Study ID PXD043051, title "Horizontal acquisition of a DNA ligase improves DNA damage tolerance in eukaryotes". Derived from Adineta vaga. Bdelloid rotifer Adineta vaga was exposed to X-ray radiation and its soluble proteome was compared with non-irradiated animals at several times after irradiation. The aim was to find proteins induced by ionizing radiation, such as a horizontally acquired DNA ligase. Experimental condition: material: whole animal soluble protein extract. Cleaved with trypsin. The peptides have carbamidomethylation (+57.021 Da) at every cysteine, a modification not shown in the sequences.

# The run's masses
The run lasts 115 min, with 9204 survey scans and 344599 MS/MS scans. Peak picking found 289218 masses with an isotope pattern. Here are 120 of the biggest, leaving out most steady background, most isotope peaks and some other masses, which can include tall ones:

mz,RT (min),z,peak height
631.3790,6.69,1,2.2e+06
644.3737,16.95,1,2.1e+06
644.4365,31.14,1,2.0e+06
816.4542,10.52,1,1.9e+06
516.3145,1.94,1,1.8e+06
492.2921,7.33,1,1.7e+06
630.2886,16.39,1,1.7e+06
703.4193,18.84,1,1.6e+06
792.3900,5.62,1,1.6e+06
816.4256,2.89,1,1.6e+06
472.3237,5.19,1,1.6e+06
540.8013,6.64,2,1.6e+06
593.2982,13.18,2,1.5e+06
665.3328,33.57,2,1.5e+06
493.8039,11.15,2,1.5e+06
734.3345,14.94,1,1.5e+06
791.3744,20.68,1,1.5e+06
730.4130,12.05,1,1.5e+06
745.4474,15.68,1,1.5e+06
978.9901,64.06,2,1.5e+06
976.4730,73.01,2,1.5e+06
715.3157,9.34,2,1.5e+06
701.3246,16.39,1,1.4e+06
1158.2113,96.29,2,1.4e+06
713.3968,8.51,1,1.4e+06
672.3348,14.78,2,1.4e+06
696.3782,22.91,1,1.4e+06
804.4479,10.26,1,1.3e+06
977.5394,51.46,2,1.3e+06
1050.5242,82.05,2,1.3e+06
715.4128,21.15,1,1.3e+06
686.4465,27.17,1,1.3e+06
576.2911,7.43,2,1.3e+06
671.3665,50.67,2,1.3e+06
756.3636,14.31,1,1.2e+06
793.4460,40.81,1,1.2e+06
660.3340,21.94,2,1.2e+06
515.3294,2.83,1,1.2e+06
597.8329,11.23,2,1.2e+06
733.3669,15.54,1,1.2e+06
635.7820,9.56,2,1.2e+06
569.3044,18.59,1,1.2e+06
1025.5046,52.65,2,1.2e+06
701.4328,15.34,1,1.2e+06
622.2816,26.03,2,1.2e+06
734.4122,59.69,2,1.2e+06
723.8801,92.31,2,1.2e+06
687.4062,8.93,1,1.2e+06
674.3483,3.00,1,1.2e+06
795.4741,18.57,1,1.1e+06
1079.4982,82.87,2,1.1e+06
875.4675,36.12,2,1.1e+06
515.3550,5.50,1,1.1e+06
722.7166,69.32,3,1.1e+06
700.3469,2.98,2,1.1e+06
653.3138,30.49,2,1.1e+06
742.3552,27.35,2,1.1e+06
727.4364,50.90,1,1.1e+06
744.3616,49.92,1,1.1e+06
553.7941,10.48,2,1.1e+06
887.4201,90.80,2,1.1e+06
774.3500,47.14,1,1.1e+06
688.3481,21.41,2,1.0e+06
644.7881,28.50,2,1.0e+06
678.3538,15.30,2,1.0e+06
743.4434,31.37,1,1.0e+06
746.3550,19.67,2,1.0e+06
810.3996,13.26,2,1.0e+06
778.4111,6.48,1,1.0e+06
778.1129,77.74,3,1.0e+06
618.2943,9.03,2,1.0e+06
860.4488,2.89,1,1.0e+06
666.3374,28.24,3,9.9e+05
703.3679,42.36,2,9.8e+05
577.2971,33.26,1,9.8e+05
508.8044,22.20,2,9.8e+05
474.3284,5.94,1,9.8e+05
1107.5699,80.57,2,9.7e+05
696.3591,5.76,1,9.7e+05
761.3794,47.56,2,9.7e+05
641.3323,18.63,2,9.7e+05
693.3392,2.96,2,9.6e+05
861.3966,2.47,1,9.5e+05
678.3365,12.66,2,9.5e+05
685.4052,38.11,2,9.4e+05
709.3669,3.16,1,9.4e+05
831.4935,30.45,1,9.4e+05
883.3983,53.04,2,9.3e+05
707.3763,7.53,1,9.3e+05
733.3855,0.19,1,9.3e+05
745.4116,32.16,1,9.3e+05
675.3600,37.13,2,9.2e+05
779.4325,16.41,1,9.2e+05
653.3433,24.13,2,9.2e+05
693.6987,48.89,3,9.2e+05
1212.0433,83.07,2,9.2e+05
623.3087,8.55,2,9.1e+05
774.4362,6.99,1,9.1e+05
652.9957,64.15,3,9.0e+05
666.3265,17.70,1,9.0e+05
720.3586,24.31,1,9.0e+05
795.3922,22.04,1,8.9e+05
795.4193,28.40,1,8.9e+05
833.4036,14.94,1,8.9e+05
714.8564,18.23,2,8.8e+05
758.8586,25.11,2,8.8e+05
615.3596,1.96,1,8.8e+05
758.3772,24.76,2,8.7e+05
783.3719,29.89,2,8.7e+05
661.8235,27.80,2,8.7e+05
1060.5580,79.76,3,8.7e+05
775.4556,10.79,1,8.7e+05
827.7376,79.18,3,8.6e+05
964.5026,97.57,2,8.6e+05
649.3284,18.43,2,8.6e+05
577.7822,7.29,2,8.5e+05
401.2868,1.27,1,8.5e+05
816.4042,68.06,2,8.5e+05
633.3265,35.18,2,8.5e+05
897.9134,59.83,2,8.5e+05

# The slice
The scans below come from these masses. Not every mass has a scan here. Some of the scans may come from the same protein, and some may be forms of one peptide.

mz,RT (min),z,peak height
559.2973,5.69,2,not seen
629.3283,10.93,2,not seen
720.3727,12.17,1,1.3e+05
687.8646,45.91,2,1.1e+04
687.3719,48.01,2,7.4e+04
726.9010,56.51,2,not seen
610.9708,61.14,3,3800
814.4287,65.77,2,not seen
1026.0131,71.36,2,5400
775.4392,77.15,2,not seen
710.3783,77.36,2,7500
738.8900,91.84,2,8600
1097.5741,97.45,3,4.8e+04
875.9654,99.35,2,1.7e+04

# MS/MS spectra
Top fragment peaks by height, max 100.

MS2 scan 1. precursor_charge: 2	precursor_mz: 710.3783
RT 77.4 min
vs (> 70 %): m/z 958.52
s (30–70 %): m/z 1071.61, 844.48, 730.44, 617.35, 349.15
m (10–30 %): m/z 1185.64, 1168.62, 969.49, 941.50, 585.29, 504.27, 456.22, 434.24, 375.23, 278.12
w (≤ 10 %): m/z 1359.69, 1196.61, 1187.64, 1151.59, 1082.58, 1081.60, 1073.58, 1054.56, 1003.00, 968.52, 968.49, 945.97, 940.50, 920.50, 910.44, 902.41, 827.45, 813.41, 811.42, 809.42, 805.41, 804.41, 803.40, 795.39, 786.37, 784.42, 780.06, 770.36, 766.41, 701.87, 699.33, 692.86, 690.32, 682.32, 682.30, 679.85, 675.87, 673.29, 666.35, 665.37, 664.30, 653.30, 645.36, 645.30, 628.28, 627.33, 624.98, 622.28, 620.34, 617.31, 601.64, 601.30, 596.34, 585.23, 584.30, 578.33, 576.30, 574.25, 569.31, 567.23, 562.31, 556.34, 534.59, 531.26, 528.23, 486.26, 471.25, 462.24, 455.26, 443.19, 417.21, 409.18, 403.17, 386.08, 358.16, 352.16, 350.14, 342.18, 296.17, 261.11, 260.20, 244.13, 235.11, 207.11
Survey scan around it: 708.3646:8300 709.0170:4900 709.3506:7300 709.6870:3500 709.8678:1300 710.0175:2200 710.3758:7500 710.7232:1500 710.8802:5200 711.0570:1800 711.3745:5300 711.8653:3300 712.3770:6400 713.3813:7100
Assigned peaks: y2 260.20; y3 375.23; y4 504.27; y5 617.35; y6 730.44; y7 844.48; y8 958.52; y9 1071.61; y10 1185.64; b2 235.11; b3 349.15; b4 462.24; b6 690.32; b7 803.40; y4-H2O 486.26; y7-NH3 827.45; y8-H2O 940.50; y8-NH3 941.50; y8-NH3(2+) 471.25; y10-NH3 1168.62; y11-NH3(2+) 666.35; b6-NH3 673.29; b7-NH3 786.37; a2 207.11; a4 434.24; precursor-NH3(2+) 701.87; internal YN 278.12; internal NIN 342.18; internal LED 358.16; internal INNL 455.26; internal NINN 456.22
Ranked matches:
  AYNINNLLEDLK	99%
Protein: AAA+ ATPase domain-containing protein (XAT740_LOCUS13847, A0A814HN76, Adineta ricciae)

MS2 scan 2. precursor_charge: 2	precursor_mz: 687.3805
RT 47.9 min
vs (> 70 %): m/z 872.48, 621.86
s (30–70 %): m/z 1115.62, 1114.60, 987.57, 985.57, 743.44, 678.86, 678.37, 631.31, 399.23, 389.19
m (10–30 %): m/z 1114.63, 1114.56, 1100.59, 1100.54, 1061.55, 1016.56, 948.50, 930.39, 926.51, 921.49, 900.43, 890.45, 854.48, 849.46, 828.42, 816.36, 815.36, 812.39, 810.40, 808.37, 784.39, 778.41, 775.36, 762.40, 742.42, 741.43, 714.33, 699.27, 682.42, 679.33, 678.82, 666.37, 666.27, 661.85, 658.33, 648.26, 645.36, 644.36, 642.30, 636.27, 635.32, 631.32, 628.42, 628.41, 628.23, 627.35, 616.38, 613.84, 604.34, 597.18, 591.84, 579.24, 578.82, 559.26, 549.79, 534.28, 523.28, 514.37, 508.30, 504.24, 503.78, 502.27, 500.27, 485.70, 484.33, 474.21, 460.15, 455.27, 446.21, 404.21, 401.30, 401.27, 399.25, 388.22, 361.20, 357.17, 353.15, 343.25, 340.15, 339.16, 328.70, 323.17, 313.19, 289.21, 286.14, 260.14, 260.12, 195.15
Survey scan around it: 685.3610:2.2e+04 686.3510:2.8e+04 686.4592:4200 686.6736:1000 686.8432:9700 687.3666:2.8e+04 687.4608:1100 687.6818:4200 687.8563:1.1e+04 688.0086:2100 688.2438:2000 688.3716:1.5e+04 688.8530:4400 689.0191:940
Assigned peaks: y4 514.37; y5 628.41; y6 743.44; y7 872.48; y8 985.57; y9 1114.60; y10(2+) 621.86; b2 260.14; b3 389.19; b4 502.27; b5 631.31; y7-H2O 854.48; a3 361.20; precursor-H2O(2+) 678.37; precursor-NH3(2+) 678.86; internal KELE 500.27
Ranked matches:
  MKELEDNLLLR	99%
Protein: AAA+ ATPase domain-containing protein (XAT740_LOCUS13847, A0A814HN76, Adineta ricciae)

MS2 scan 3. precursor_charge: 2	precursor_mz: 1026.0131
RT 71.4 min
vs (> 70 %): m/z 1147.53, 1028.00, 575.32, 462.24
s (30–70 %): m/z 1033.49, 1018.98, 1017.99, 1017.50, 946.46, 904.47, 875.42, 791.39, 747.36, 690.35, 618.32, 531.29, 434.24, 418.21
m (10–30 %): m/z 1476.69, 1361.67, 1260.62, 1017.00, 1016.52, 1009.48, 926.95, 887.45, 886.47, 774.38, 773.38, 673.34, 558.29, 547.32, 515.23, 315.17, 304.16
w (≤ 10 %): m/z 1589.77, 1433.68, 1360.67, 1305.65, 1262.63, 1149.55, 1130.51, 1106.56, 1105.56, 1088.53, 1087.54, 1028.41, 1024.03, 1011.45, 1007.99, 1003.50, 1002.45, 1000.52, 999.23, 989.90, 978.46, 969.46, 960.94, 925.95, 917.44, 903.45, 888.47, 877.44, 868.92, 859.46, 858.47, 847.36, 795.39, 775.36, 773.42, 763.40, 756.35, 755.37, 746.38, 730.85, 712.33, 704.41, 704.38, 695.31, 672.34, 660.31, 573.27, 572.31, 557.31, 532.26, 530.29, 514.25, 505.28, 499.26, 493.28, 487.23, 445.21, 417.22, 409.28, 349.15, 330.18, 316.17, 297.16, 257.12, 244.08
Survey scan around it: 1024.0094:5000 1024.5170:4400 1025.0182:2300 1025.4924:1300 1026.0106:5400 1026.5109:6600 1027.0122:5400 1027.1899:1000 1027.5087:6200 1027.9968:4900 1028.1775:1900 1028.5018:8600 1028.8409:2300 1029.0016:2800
Assigned peaks: no assignments
Ranked matches: unidentified

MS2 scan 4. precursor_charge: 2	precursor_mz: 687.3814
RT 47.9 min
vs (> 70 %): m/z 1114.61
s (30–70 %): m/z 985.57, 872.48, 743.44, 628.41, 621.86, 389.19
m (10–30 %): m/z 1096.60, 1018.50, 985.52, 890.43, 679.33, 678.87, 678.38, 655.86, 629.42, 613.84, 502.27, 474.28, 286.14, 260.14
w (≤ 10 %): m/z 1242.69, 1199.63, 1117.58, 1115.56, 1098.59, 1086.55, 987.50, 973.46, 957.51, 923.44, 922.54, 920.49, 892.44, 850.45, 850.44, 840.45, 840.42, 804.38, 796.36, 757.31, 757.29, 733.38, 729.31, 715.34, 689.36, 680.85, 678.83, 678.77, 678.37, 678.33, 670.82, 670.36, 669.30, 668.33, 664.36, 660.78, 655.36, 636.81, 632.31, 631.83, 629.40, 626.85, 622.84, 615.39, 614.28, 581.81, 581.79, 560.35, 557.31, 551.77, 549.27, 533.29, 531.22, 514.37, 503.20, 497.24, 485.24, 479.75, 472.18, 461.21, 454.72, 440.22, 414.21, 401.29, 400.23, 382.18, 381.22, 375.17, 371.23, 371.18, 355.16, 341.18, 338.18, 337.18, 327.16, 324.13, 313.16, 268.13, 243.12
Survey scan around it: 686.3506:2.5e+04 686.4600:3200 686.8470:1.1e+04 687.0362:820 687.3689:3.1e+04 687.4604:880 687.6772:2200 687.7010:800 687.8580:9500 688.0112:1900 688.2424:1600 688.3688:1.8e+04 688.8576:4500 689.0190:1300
Same precursor as scan 2 and at about the same time. The peaks in common include that scan's b4, y4, y5, y6, y7, y8, y9 and y10(2+).
Assigned peaks: y3 401.29; y4 514.37; y5 628.41; y6 743.44; y7 872.48; y8 985.57; y9 1114.61; y10 1242.69; y10(2+) 621.86; b2 260.14; b3 389.19; b4 502.27; b8 973.46; b9 1086.55; b10 1199.63; y9-H2O 1096.60; b2-NH3 243.12; b3-H2O 371.18; b4-NH3 485.24; b5-NH3 614.28; b6-NH3 729.31; a4 474.28; precursor-H2O(2+) 678.37; precursor-NH3(2+) 678.87; internal KEL 371.23
Ranked matches:
  MKELEDNLLLR	99%
Protein: AAA+ ATPase domain-containing protein (XAT740_LOCUS13847, A0A814HN76, Adineta ricciae)

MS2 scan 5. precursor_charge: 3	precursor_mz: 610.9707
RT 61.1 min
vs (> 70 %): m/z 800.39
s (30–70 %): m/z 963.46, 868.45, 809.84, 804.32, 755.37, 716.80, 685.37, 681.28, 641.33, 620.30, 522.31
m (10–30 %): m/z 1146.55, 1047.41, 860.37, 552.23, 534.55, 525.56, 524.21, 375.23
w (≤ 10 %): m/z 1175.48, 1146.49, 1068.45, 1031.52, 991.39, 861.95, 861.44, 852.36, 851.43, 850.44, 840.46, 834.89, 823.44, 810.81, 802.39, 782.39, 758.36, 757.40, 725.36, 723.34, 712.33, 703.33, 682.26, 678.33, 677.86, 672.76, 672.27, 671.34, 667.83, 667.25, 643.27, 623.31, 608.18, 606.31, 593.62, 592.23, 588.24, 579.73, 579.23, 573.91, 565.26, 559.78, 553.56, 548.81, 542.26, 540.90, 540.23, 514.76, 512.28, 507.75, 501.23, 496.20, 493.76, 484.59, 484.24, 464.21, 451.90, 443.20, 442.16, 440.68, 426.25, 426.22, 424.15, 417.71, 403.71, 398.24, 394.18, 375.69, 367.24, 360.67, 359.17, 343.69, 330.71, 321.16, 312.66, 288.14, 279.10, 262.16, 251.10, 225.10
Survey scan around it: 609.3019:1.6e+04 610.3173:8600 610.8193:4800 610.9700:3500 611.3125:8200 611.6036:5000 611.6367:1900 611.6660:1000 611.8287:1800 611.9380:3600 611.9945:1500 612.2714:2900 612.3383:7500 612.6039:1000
Assigned peaks: y3 375.23; y4 522.31; y5 685.37; y6 800.39; y7 963.46; b4 398.24; b5 512.28; b6 641.33; b7 755.37; b8 868.45; b9 1031.52; b10 1146.55; y6-H2O 782.39; b6-H2O 623.31; b6-NH3(2+) 312.66; b8-H2O 850.44; b8-NH3 851.43; b8-NH3(2+) 426.22; b9-NH3(2+) 507.75; b10-NH3(2+) 565.26; a8 840.46; internal YD-CO 251.10; internal YD 279.10; internal YDY 442.16
Ranked matches:
  KPATNENLYDYFLSR	99%
Protein: AAA+ ATPase domain-containing protein (XAT740_LOCUS13847, A0A814HN76, Adineta ricciae)

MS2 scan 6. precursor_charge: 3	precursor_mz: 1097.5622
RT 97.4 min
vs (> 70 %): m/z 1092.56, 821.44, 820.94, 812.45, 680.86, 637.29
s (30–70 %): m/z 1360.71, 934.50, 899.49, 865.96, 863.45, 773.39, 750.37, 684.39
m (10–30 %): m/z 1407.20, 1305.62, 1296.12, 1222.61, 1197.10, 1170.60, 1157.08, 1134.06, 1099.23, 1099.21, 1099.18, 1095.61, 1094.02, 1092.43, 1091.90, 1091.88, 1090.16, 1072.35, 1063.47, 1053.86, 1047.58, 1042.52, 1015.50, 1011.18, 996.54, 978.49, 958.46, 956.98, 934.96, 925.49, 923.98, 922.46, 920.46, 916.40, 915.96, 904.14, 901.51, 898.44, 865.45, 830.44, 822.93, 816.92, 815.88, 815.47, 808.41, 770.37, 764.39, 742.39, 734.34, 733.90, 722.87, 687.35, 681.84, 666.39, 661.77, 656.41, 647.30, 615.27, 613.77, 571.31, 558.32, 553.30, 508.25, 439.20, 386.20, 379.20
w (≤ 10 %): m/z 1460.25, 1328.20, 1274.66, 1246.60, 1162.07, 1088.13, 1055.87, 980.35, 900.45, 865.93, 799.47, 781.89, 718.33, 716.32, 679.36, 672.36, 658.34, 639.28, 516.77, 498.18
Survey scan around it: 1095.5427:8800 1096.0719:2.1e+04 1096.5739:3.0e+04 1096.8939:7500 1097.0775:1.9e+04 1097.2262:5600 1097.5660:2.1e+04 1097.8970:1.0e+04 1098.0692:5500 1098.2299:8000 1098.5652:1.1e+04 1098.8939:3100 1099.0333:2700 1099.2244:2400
Assigned peaks: y3 379.20; y4 508.25; y5 637.29; y6 750.37; y7 863.45; b5 571.31; b6 684.39; b7 812.45; b8 899.49; b9 996.54; y11-NH3 1274.66; b5-H2O 553.30; b6-H2O 666.39; internal IASN 386.20
Ranked matches:
  IDLTQIQSPADYATIASNPESLVLIEETMK	90%
Protein: AAA+ ATPase domain-containing protein (XAT740_LOCUS13847, A0A814HN76, Adineta ricciae)

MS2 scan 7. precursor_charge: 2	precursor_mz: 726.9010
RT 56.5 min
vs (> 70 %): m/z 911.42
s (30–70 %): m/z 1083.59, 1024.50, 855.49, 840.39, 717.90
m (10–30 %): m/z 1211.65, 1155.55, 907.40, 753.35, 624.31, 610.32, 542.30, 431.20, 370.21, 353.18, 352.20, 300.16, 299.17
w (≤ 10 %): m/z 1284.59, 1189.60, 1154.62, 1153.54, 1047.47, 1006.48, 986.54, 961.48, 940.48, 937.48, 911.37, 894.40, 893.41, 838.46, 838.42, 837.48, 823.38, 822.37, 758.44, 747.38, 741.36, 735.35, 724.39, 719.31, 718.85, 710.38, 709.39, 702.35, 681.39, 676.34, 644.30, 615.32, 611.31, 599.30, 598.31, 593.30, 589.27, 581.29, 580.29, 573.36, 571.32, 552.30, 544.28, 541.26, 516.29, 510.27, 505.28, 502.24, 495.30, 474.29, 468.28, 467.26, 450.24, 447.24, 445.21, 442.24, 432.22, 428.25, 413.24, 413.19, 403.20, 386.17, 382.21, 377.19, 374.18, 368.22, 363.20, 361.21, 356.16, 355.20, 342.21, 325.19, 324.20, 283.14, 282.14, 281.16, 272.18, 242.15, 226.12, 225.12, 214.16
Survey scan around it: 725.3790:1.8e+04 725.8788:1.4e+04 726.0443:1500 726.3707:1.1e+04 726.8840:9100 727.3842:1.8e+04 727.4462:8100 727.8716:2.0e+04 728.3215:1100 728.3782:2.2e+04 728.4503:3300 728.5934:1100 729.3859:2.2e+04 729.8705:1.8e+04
Assigned peaks: no assignments
Ranked matches: unassigned

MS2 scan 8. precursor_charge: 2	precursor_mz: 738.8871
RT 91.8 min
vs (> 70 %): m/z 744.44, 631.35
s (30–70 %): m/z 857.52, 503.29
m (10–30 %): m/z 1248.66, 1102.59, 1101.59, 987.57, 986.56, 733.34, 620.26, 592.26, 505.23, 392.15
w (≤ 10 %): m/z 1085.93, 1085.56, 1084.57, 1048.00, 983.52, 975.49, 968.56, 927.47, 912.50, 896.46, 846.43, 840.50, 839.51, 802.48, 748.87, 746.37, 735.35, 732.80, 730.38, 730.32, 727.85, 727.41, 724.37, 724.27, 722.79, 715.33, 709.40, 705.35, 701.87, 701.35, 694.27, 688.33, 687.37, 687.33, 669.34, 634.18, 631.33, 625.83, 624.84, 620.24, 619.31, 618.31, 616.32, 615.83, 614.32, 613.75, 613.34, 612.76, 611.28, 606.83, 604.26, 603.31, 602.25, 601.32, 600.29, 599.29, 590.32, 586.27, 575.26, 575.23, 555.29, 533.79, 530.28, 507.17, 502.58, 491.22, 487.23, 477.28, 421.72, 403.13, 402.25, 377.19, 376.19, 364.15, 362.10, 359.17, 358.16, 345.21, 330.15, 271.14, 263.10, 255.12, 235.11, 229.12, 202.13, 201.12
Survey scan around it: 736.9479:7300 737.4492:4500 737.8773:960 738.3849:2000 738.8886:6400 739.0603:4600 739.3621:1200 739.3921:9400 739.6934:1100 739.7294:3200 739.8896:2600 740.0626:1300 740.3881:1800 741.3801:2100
Assigned peaks: y3 402.25; y4 503.29; y5 631.35; y6 744.44; y7 857.52; y8 986.56; y9 1101.59; y10 1248.66; b2 229.12; b3 376.19; b4 491.22; b5 620.26; b6 733.34; b7 846.43; y5-H2O 613.34; y5-NH3 614.32; y6-NH3 727.41; y7-H2O 839.51; y7-NH3 840.50; y8-H2O 968.56; y9-NH3 1084.57; y10-H2O(2+) 615.83; y10-NH3(2+) 616.32; b5-H2O 602.25; b6-H2O 715.33; a2 201.12; a5 592.26; a6 705.35; precursor-NH3(2+) 730.38; internal FD-CO 235.11; internal FD 263.10; internal FDE 392.15; internal IFDE 505.23; y8+i 987.57; y9+i 1102.59
Ranked matches:
  DIFDELLQTNIR	99%
Protein: AAA+ ATPase domain-containing protein (XAT740_LOCUS13847, A0A814HN76, Adineta ricciae)

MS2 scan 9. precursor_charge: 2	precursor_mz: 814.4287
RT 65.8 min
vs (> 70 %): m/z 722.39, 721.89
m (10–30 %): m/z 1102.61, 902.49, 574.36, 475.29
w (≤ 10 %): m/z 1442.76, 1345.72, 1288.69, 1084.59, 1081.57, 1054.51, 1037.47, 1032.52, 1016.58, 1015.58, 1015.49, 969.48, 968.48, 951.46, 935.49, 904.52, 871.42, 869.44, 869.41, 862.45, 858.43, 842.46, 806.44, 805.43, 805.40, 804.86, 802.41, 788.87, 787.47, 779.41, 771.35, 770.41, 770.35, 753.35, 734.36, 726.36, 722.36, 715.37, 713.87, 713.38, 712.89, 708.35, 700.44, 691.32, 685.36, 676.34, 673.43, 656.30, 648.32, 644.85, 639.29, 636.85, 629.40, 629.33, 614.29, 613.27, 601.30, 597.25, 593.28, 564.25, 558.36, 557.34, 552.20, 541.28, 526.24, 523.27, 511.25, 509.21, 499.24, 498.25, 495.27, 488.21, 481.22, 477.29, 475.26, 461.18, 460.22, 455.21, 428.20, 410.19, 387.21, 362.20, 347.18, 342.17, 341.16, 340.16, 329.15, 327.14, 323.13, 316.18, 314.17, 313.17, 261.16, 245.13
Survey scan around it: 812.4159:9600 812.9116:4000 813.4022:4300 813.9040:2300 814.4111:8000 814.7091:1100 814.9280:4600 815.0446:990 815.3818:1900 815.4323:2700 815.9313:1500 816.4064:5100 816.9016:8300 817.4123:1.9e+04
Assigned peaks: y2 261.16; y3 362.20; y4 475.29; y5 574.36; y6 673.43; y7 787.47; y8 902.49; y9 1015.58; y10 1102.61; y11 1288.69; y11(2+) 644.85; y12 1345.72; y13 1442.76; y13(2+) 721.89; b4 340.16; b5 526.24; b6 613.27; b7 726.36; b10 1054.51; y13-H2O(2+) 712.89; y13-NH3(2+) 713.38; b4-NH3 323.13; b5-NH3 509.21; b7-H2O 708.35; b10-NH3 1037.47; a5 498.25; precursor-H2O(2+) 805.43; internal DNV 329.15; internal PGWS 428.20; internal NPGW 455.21; internal PGWSL 541.28; internal PGWSLD 656.30; y13(2+)+i 722.39
Ranked matches:
  ANPGWSLDNVVLTNK	99%
Protein: AAA+ ATPase domain-containing protein (XAT740_LOCUS13847, A0A814HN76, Adineta ricciae)

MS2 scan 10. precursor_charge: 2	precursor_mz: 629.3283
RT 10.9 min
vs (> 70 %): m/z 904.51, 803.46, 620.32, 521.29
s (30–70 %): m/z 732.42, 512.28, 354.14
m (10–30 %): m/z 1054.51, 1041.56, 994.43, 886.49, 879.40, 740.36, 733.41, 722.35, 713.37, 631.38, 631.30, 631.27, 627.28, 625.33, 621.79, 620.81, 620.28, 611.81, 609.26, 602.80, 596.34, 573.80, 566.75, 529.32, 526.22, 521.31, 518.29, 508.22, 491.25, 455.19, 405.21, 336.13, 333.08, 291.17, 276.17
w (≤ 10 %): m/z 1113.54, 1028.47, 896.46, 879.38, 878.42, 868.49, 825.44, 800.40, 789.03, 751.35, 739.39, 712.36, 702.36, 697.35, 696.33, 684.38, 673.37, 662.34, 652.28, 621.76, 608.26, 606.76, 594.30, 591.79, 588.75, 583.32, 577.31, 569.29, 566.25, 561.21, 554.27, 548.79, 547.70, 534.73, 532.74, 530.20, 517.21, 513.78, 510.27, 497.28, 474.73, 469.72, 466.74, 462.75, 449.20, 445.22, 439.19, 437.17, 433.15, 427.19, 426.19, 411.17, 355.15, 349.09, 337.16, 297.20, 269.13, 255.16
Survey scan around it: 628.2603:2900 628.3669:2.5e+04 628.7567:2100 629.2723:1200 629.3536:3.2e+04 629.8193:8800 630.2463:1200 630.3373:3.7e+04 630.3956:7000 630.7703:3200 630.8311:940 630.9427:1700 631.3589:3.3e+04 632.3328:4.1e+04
Assigned peaks: y3 291.17; y5 518.29; y6 631.38; y7 732.42; y8 803.46; y9 904.51; y10 1041.56; y10(2+) 521.29; b3 354.14; b4 455.19; b5 526.22; b6 627.28; b7 740.36; b10 1054.51; y9-H2O 886.49; y10-H2O(2+) 512.28; b3-H2O 336.13; b4-H2O 437.17; b5-H2O 508.22; b6-H2O 609.26; b7-H2O 722.35; a4 427.19; a7 712.36; precursor-H2O(2+) 620.32; precursor-NH3(2+) 620.81; internal EHTA 439.19
Ranked matches:
  SEHTATLVQSGK	45%
  SEHTATVLQSGK	30%
These differ by one swap of neighbours.

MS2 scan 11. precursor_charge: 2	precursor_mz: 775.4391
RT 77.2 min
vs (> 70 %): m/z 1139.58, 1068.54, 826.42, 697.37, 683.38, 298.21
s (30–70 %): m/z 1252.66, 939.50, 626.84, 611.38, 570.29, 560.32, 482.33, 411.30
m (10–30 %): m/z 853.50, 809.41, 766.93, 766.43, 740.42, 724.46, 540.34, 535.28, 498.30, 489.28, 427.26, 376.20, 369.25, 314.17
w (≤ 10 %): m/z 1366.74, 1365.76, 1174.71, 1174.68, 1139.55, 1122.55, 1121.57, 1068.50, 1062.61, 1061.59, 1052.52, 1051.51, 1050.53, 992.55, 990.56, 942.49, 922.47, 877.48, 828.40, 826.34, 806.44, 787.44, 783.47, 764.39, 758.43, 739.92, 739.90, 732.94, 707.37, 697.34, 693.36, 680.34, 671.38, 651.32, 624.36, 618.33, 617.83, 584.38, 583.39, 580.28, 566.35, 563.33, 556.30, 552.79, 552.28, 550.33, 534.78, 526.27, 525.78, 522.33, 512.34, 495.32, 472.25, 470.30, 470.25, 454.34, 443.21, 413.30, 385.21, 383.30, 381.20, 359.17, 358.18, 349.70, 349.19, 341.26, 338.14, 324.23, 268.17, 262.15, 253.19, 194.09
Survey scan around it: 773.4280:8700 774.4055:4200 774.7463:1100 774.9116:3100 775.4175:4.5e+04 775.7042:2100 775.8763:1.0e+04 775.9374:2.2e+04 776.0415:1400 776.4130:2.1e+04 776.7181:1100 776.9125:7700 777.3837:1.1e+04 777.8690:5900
Assigned peaks: y4 580.28; y6 826.42; y7 939.50; y7(2+) 470.25; y8 1068.54; y8(2+) 534.78; y10 1252.66; y10(2+) 626.84; y11 1365.76; y11(2+) 683.38; b3 298.21; b4 369.25; b5 482.33; b6 611.38; b7 724.46; y6-NH3 809.41; y7-NH3 922.47; y8-H2O 1050.53; y8-NH3 1051.51; y8-H2O(2+) 525.78; y8-NH3(2+) 526.27; y10-H2O(2+) 617.83; y10-NH3(2+) 618.33; b8-H2O 853.50; a4 341.26; a5 454.34; precursor-H2O(2+) 766.43; precursor-NH3(2+) 766.93; internal ALE 314.17; internal IALE 427.26; y8(2+)+i 535.28
Ranked matches:
  IAIALEIFVQYNR	99%
Protein: AAA+ ATPase domain-containing protein (XAT740_LOCUS13847, A0A814HN76, Adineta ricciae)

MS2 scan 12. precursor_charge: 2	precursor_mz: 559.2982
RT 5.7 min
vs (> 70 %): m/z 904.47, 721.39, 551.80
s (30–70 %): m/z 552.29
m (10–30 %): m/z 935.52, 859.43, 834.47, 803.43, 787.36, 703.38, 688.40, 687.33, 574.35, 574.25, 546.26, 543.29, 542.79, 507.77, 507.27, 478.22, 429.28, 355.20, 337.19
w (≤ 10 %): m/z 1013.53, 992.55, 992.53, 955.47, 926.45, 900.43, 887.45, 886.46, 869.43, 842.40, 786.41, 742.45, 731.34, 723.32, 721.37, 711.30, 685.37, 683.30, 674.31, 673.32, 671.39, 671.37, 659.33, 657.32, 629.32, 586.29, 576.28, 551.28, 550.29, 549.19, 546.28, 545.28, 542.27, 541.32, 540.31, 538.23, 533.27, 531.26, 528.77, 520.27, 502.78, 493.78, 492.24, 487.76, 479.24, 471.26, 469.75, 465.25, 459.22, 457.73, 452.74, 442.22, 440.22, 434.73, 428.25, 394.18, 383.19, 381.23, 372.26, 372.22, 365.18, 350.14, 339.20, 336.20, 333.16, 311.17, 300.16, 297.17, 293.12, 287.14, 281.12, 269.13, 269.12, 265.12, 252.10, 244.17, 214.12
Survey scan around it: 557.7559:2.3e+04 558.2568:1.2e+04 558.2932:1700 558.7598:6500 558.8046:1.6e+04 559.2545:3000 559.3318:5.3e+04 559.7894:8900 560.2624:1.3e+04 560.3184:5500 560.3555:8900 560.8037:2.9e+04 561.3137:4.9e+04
Assigned peaks: y5 574.35; y6 688.40; y7 803.43; y8 904.47; b2 214.12; b7 787.36; b7(2+) 394.18; b8 900.43; y4-H2O 428.25; y6-NH3 671.37; y8-H2O 886.46; y8-NH3 887.45; b8-NH3(2+) 442.22; precursor-H2O(2+) 550.29; internal DIA 300.16; internal TDNK 459.22
Ranked matches:
  NVTDNKDIAK	99%
Protein: AAA+ ATPase domain-containing protein (XAT740_LOCUS13847, A0A814HN76, Adineta ricciae)

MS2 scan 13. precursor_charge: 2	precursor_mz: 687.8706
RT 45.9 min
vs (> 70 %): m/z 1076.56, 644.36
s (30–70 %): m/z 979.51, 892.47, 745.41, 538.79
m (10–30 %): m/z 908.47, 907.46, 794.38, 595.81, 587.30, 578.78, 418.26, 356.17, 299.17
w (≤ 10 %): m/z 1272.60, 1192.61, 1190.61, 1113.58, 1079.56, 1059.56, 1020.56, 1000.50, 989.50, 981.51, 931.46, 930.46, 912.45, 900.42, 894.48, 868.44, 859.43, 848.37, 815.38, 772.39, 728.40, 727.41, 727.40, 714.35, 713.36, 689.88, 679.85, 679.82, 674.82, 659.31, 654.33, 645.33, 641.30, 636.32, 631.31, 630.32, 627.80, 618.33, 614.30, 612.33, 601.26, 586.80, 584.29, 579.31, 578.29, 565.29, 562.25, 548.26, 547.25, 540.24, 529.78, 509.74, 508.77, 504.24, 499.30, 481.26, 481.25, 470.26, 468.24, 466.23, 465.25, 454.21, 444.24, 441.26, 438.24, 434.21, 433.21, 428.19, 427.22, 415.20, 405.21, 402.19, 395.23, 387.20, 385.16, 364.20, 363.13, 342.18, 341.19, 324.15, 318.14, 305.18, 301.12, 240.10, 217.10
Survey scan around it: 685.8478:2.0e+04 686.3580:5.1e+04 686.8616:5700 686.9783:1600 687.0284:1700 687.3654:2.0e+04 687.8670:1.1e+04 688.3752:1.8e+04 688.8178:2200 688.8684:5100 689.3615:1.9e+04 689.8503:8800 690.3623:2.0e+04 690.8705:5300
Assigned peaks: y3 305.18; y4 418.26; y6 644.36; y7 745.41; y8 892.47; y9 979.51; y10 1076.56; y10(2+) 538.79; y11 1190.61; y11(2+) 595.81; b3 299.17; b6 630.32; y7-H2O 727.40; y7-H2O(2+) 364.20; y9-H2O(2+) 481.26; y10-H2O(2+) 529.78; y11-H2O(2+) 586.80; b5-H2O 465.25; b5-NH3 466.23; b7-H2O 713.36; b7-NH3 714.35; internal PEIS 427.22; internal PSFT 433.21; internal PSFTPE 659.31
Ranked matches:
  LANPSFTPEISAK	99%
Protein: AAA+ ATPase domain-containing protein (XAT740_LOCUS13847, A0A814HN76, Adineta ricciae)

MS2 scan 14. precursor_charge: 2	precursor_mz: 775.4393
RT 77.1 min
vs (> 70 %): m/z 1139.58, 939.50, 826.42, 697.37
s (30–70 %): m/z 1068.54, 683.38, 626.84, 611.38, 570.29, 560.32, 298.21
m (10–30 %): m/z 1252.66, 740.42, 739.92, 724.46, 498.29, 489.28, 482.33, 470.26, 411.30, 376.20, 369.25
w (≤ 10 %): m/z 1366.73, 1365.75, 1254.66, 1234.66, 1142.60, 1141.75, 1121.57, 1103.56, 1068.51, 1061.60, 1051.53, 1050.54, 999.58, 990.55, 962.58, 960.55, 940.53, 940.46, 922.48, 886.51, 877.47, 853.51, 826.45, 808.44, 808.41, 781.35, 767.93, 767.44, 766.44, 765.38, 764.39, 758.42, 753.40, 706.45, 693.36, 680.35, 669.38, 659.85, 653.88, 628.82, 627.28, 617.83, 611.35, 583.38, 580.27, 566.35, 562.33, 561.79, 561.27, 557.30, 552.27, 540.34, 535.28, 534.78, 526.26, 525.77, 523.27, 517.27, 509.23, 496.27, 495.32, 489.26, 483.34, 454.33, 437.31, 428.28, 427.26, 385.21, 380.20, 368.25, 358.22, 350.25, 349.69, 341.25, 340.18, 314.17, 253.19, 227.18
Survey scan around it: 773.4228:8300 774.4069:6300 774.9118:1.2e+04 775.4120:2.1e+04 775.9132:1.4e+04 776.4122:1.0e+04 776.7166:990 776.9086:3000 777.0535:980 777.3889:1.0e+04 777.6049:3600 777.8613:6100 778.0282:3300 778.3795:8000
Same precursor as scan 11 and at about the same time. The peaks in common include scan 11's y7, y7(2+), y8, y8(2+), y10, y10(2+), y11 and y11(2+).
Assigned peaks: y6 826.42; y7 939.50; y7(2+) 470.26; y8 1068.54; y8(2+) 534.78; y10 1252.66; y10(2+) 626.84; y11 1365.75; y11(2+) 683.38; b3 298.21; b4 369.25; b5 482.33; b6 611.38; b7 724.46; y7-NH3 922.48; y8-H2O 1050.54; y8-NH3 1051.53; y8-H2O(2+) 525.77; y8-NH3(2+) 526.26; y10-H2O 1234.66; y10-H2O(2+) 617.83; b7-H2O 706.45; a4 341.25; a6 583.38; precursor-H2O(2+) 766.44; internal ALE 314.17; internal IALE 427.26; y8(2+)+i 535.28
Ranked matches:
  IAIALEIFVQYNR	99%
Protein: AAA+ ATPase domain-containing protein (XAT740_LOCUS13847, A0A814HN76, Adineta ricciae)

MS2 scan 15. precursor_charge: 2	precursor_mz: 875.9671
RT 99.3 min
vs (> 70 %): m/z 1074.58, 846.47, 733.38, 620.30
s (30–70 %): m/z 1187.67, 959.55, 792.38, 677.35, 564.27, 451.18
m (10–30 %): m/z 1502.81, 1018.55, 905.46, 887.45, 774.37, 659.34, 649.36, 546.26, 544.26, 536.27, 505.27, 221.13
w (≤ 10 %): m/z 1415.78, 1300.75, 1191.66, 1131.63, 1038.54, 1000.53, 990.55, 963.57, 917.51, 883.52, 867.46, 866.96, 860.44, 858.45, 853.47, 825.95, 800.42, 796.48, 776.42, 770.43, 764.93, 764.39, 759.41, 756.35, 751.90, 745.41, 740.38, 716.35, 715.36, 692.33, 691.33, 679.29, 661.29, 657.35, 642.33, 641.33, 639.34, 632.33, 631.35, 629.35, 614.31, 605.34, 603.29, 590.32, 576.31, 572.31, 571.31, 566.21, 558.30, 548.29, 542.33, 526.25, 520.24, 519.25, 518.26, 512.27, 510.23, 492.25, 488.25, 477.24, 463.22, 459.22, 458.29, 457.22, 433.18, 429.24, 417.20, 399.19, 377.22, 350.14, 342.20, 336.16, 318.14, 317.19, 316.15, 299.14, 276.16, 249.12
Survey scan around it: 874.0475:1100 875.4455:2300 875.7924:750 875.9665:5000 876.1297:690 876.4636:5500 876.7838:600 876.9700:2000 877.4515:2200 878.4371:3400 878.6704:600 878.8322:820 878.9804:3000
Assigned peaks: y2 276.16; y3 377.22; y4 505.27; y5 620.30; y6 733.38; y7 846.47; y8 959.55; y9 1074.58; y10 1187.67; y11 1300.75; y12 1415.78; y13 1502.81; y13(2+) 751.90; b2 249.12; b3 336.16; b4 451.18; b5 564.27; b6 677.35; b7 792.38; b8 905.46; b9 1018.55; b10 1131.63; y4-NH3 488.25; y6-NH3 716.35; b3-H2O 318.14; b4-H2O 433.18; b5-H2O 546.26; b6-H2O 659.34; b7-H2O 774.37; b8-H2O 887.45; b9-H2O 1000.53; a2 221.13; a5 536.27; a6 649.36; a9 990.55; precursor-H2O(2+) 866.96; precursor-NH3(2+) 867.46; internal SDL 316.15; internal DLL 342.20; internal FSD 350.14; internal SDLL 429.24; internal FSDL 463.22
Ranked matches:
  TFSDLLDLLIDQTTR	99%
Protein: AAA+ ATPase domain-containing protein (XAT740_LOCUS13847, A0A814HN76, Adineta ricciae)

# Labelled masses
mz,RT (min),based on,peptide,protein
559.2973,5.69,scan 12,NVTDNKDIAK,AAA+ ATPase domain-containing protein (A0A814HN76)
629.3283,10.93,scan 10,SEHTATLVQSGK (only a guess),-
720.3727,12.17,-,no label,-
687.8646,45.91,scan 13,LANPSFTPEISAK,AAA+ ATPase domain-containing protein (A0A814HN76)
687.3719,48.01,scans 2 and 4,MKELEDNLLLR,AAA+ ATPase domain-containing protein (A0A814HN76)
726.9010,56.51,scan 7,no label,-
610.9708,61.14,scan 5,KPATNENLYDYFLSR,AAA+ ATPase domain-containing protein (A0A814HN76)
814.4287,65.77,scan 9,ANPGWSLDNVVLTNK,AAA+ ATPase domain-containing protein (A0A814HN76)
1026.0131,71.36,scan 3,no label,-
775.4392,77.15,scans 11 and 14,IAIALEIFVQYNR,AAA+ ATPase domain-containing protein (A0A814HN76)
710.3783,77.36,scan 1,AYNINNLLEDLK,AAA+ ATPase domain-containing protein (A0A814HN76)
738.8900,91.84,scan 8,DIFDELLQTNIR,AAA+ ATPase domain-containing protein (A0A814HN76)
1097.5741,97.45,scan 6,IDLTQIQSPADYATIASNPESLVLIEETMK,AAA+ ATPase domain-containing protein (A0A814HN76)
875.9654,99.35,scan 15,TFSDLLDLLIDQTTR,AAA+ ATPase domain-containing protein (A0A814HN76)

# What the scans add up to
- Scans 1, 2, 4, 5, 6, 8, 9, 11, 12, 13, 14 and 15: 10 peptides of AAA+ ATPase domain-containing protein (XAT740_LOCUS13847, A0A814HN76, Adineta ricciae). These scans cover residues 251-280, 1191-1200, 1216-1228, 1946-1960, 1982-1993, 3072-3083, 3150-3164, 3786-3798, 3845-3855 and 4594-4608 of its 4728 residues.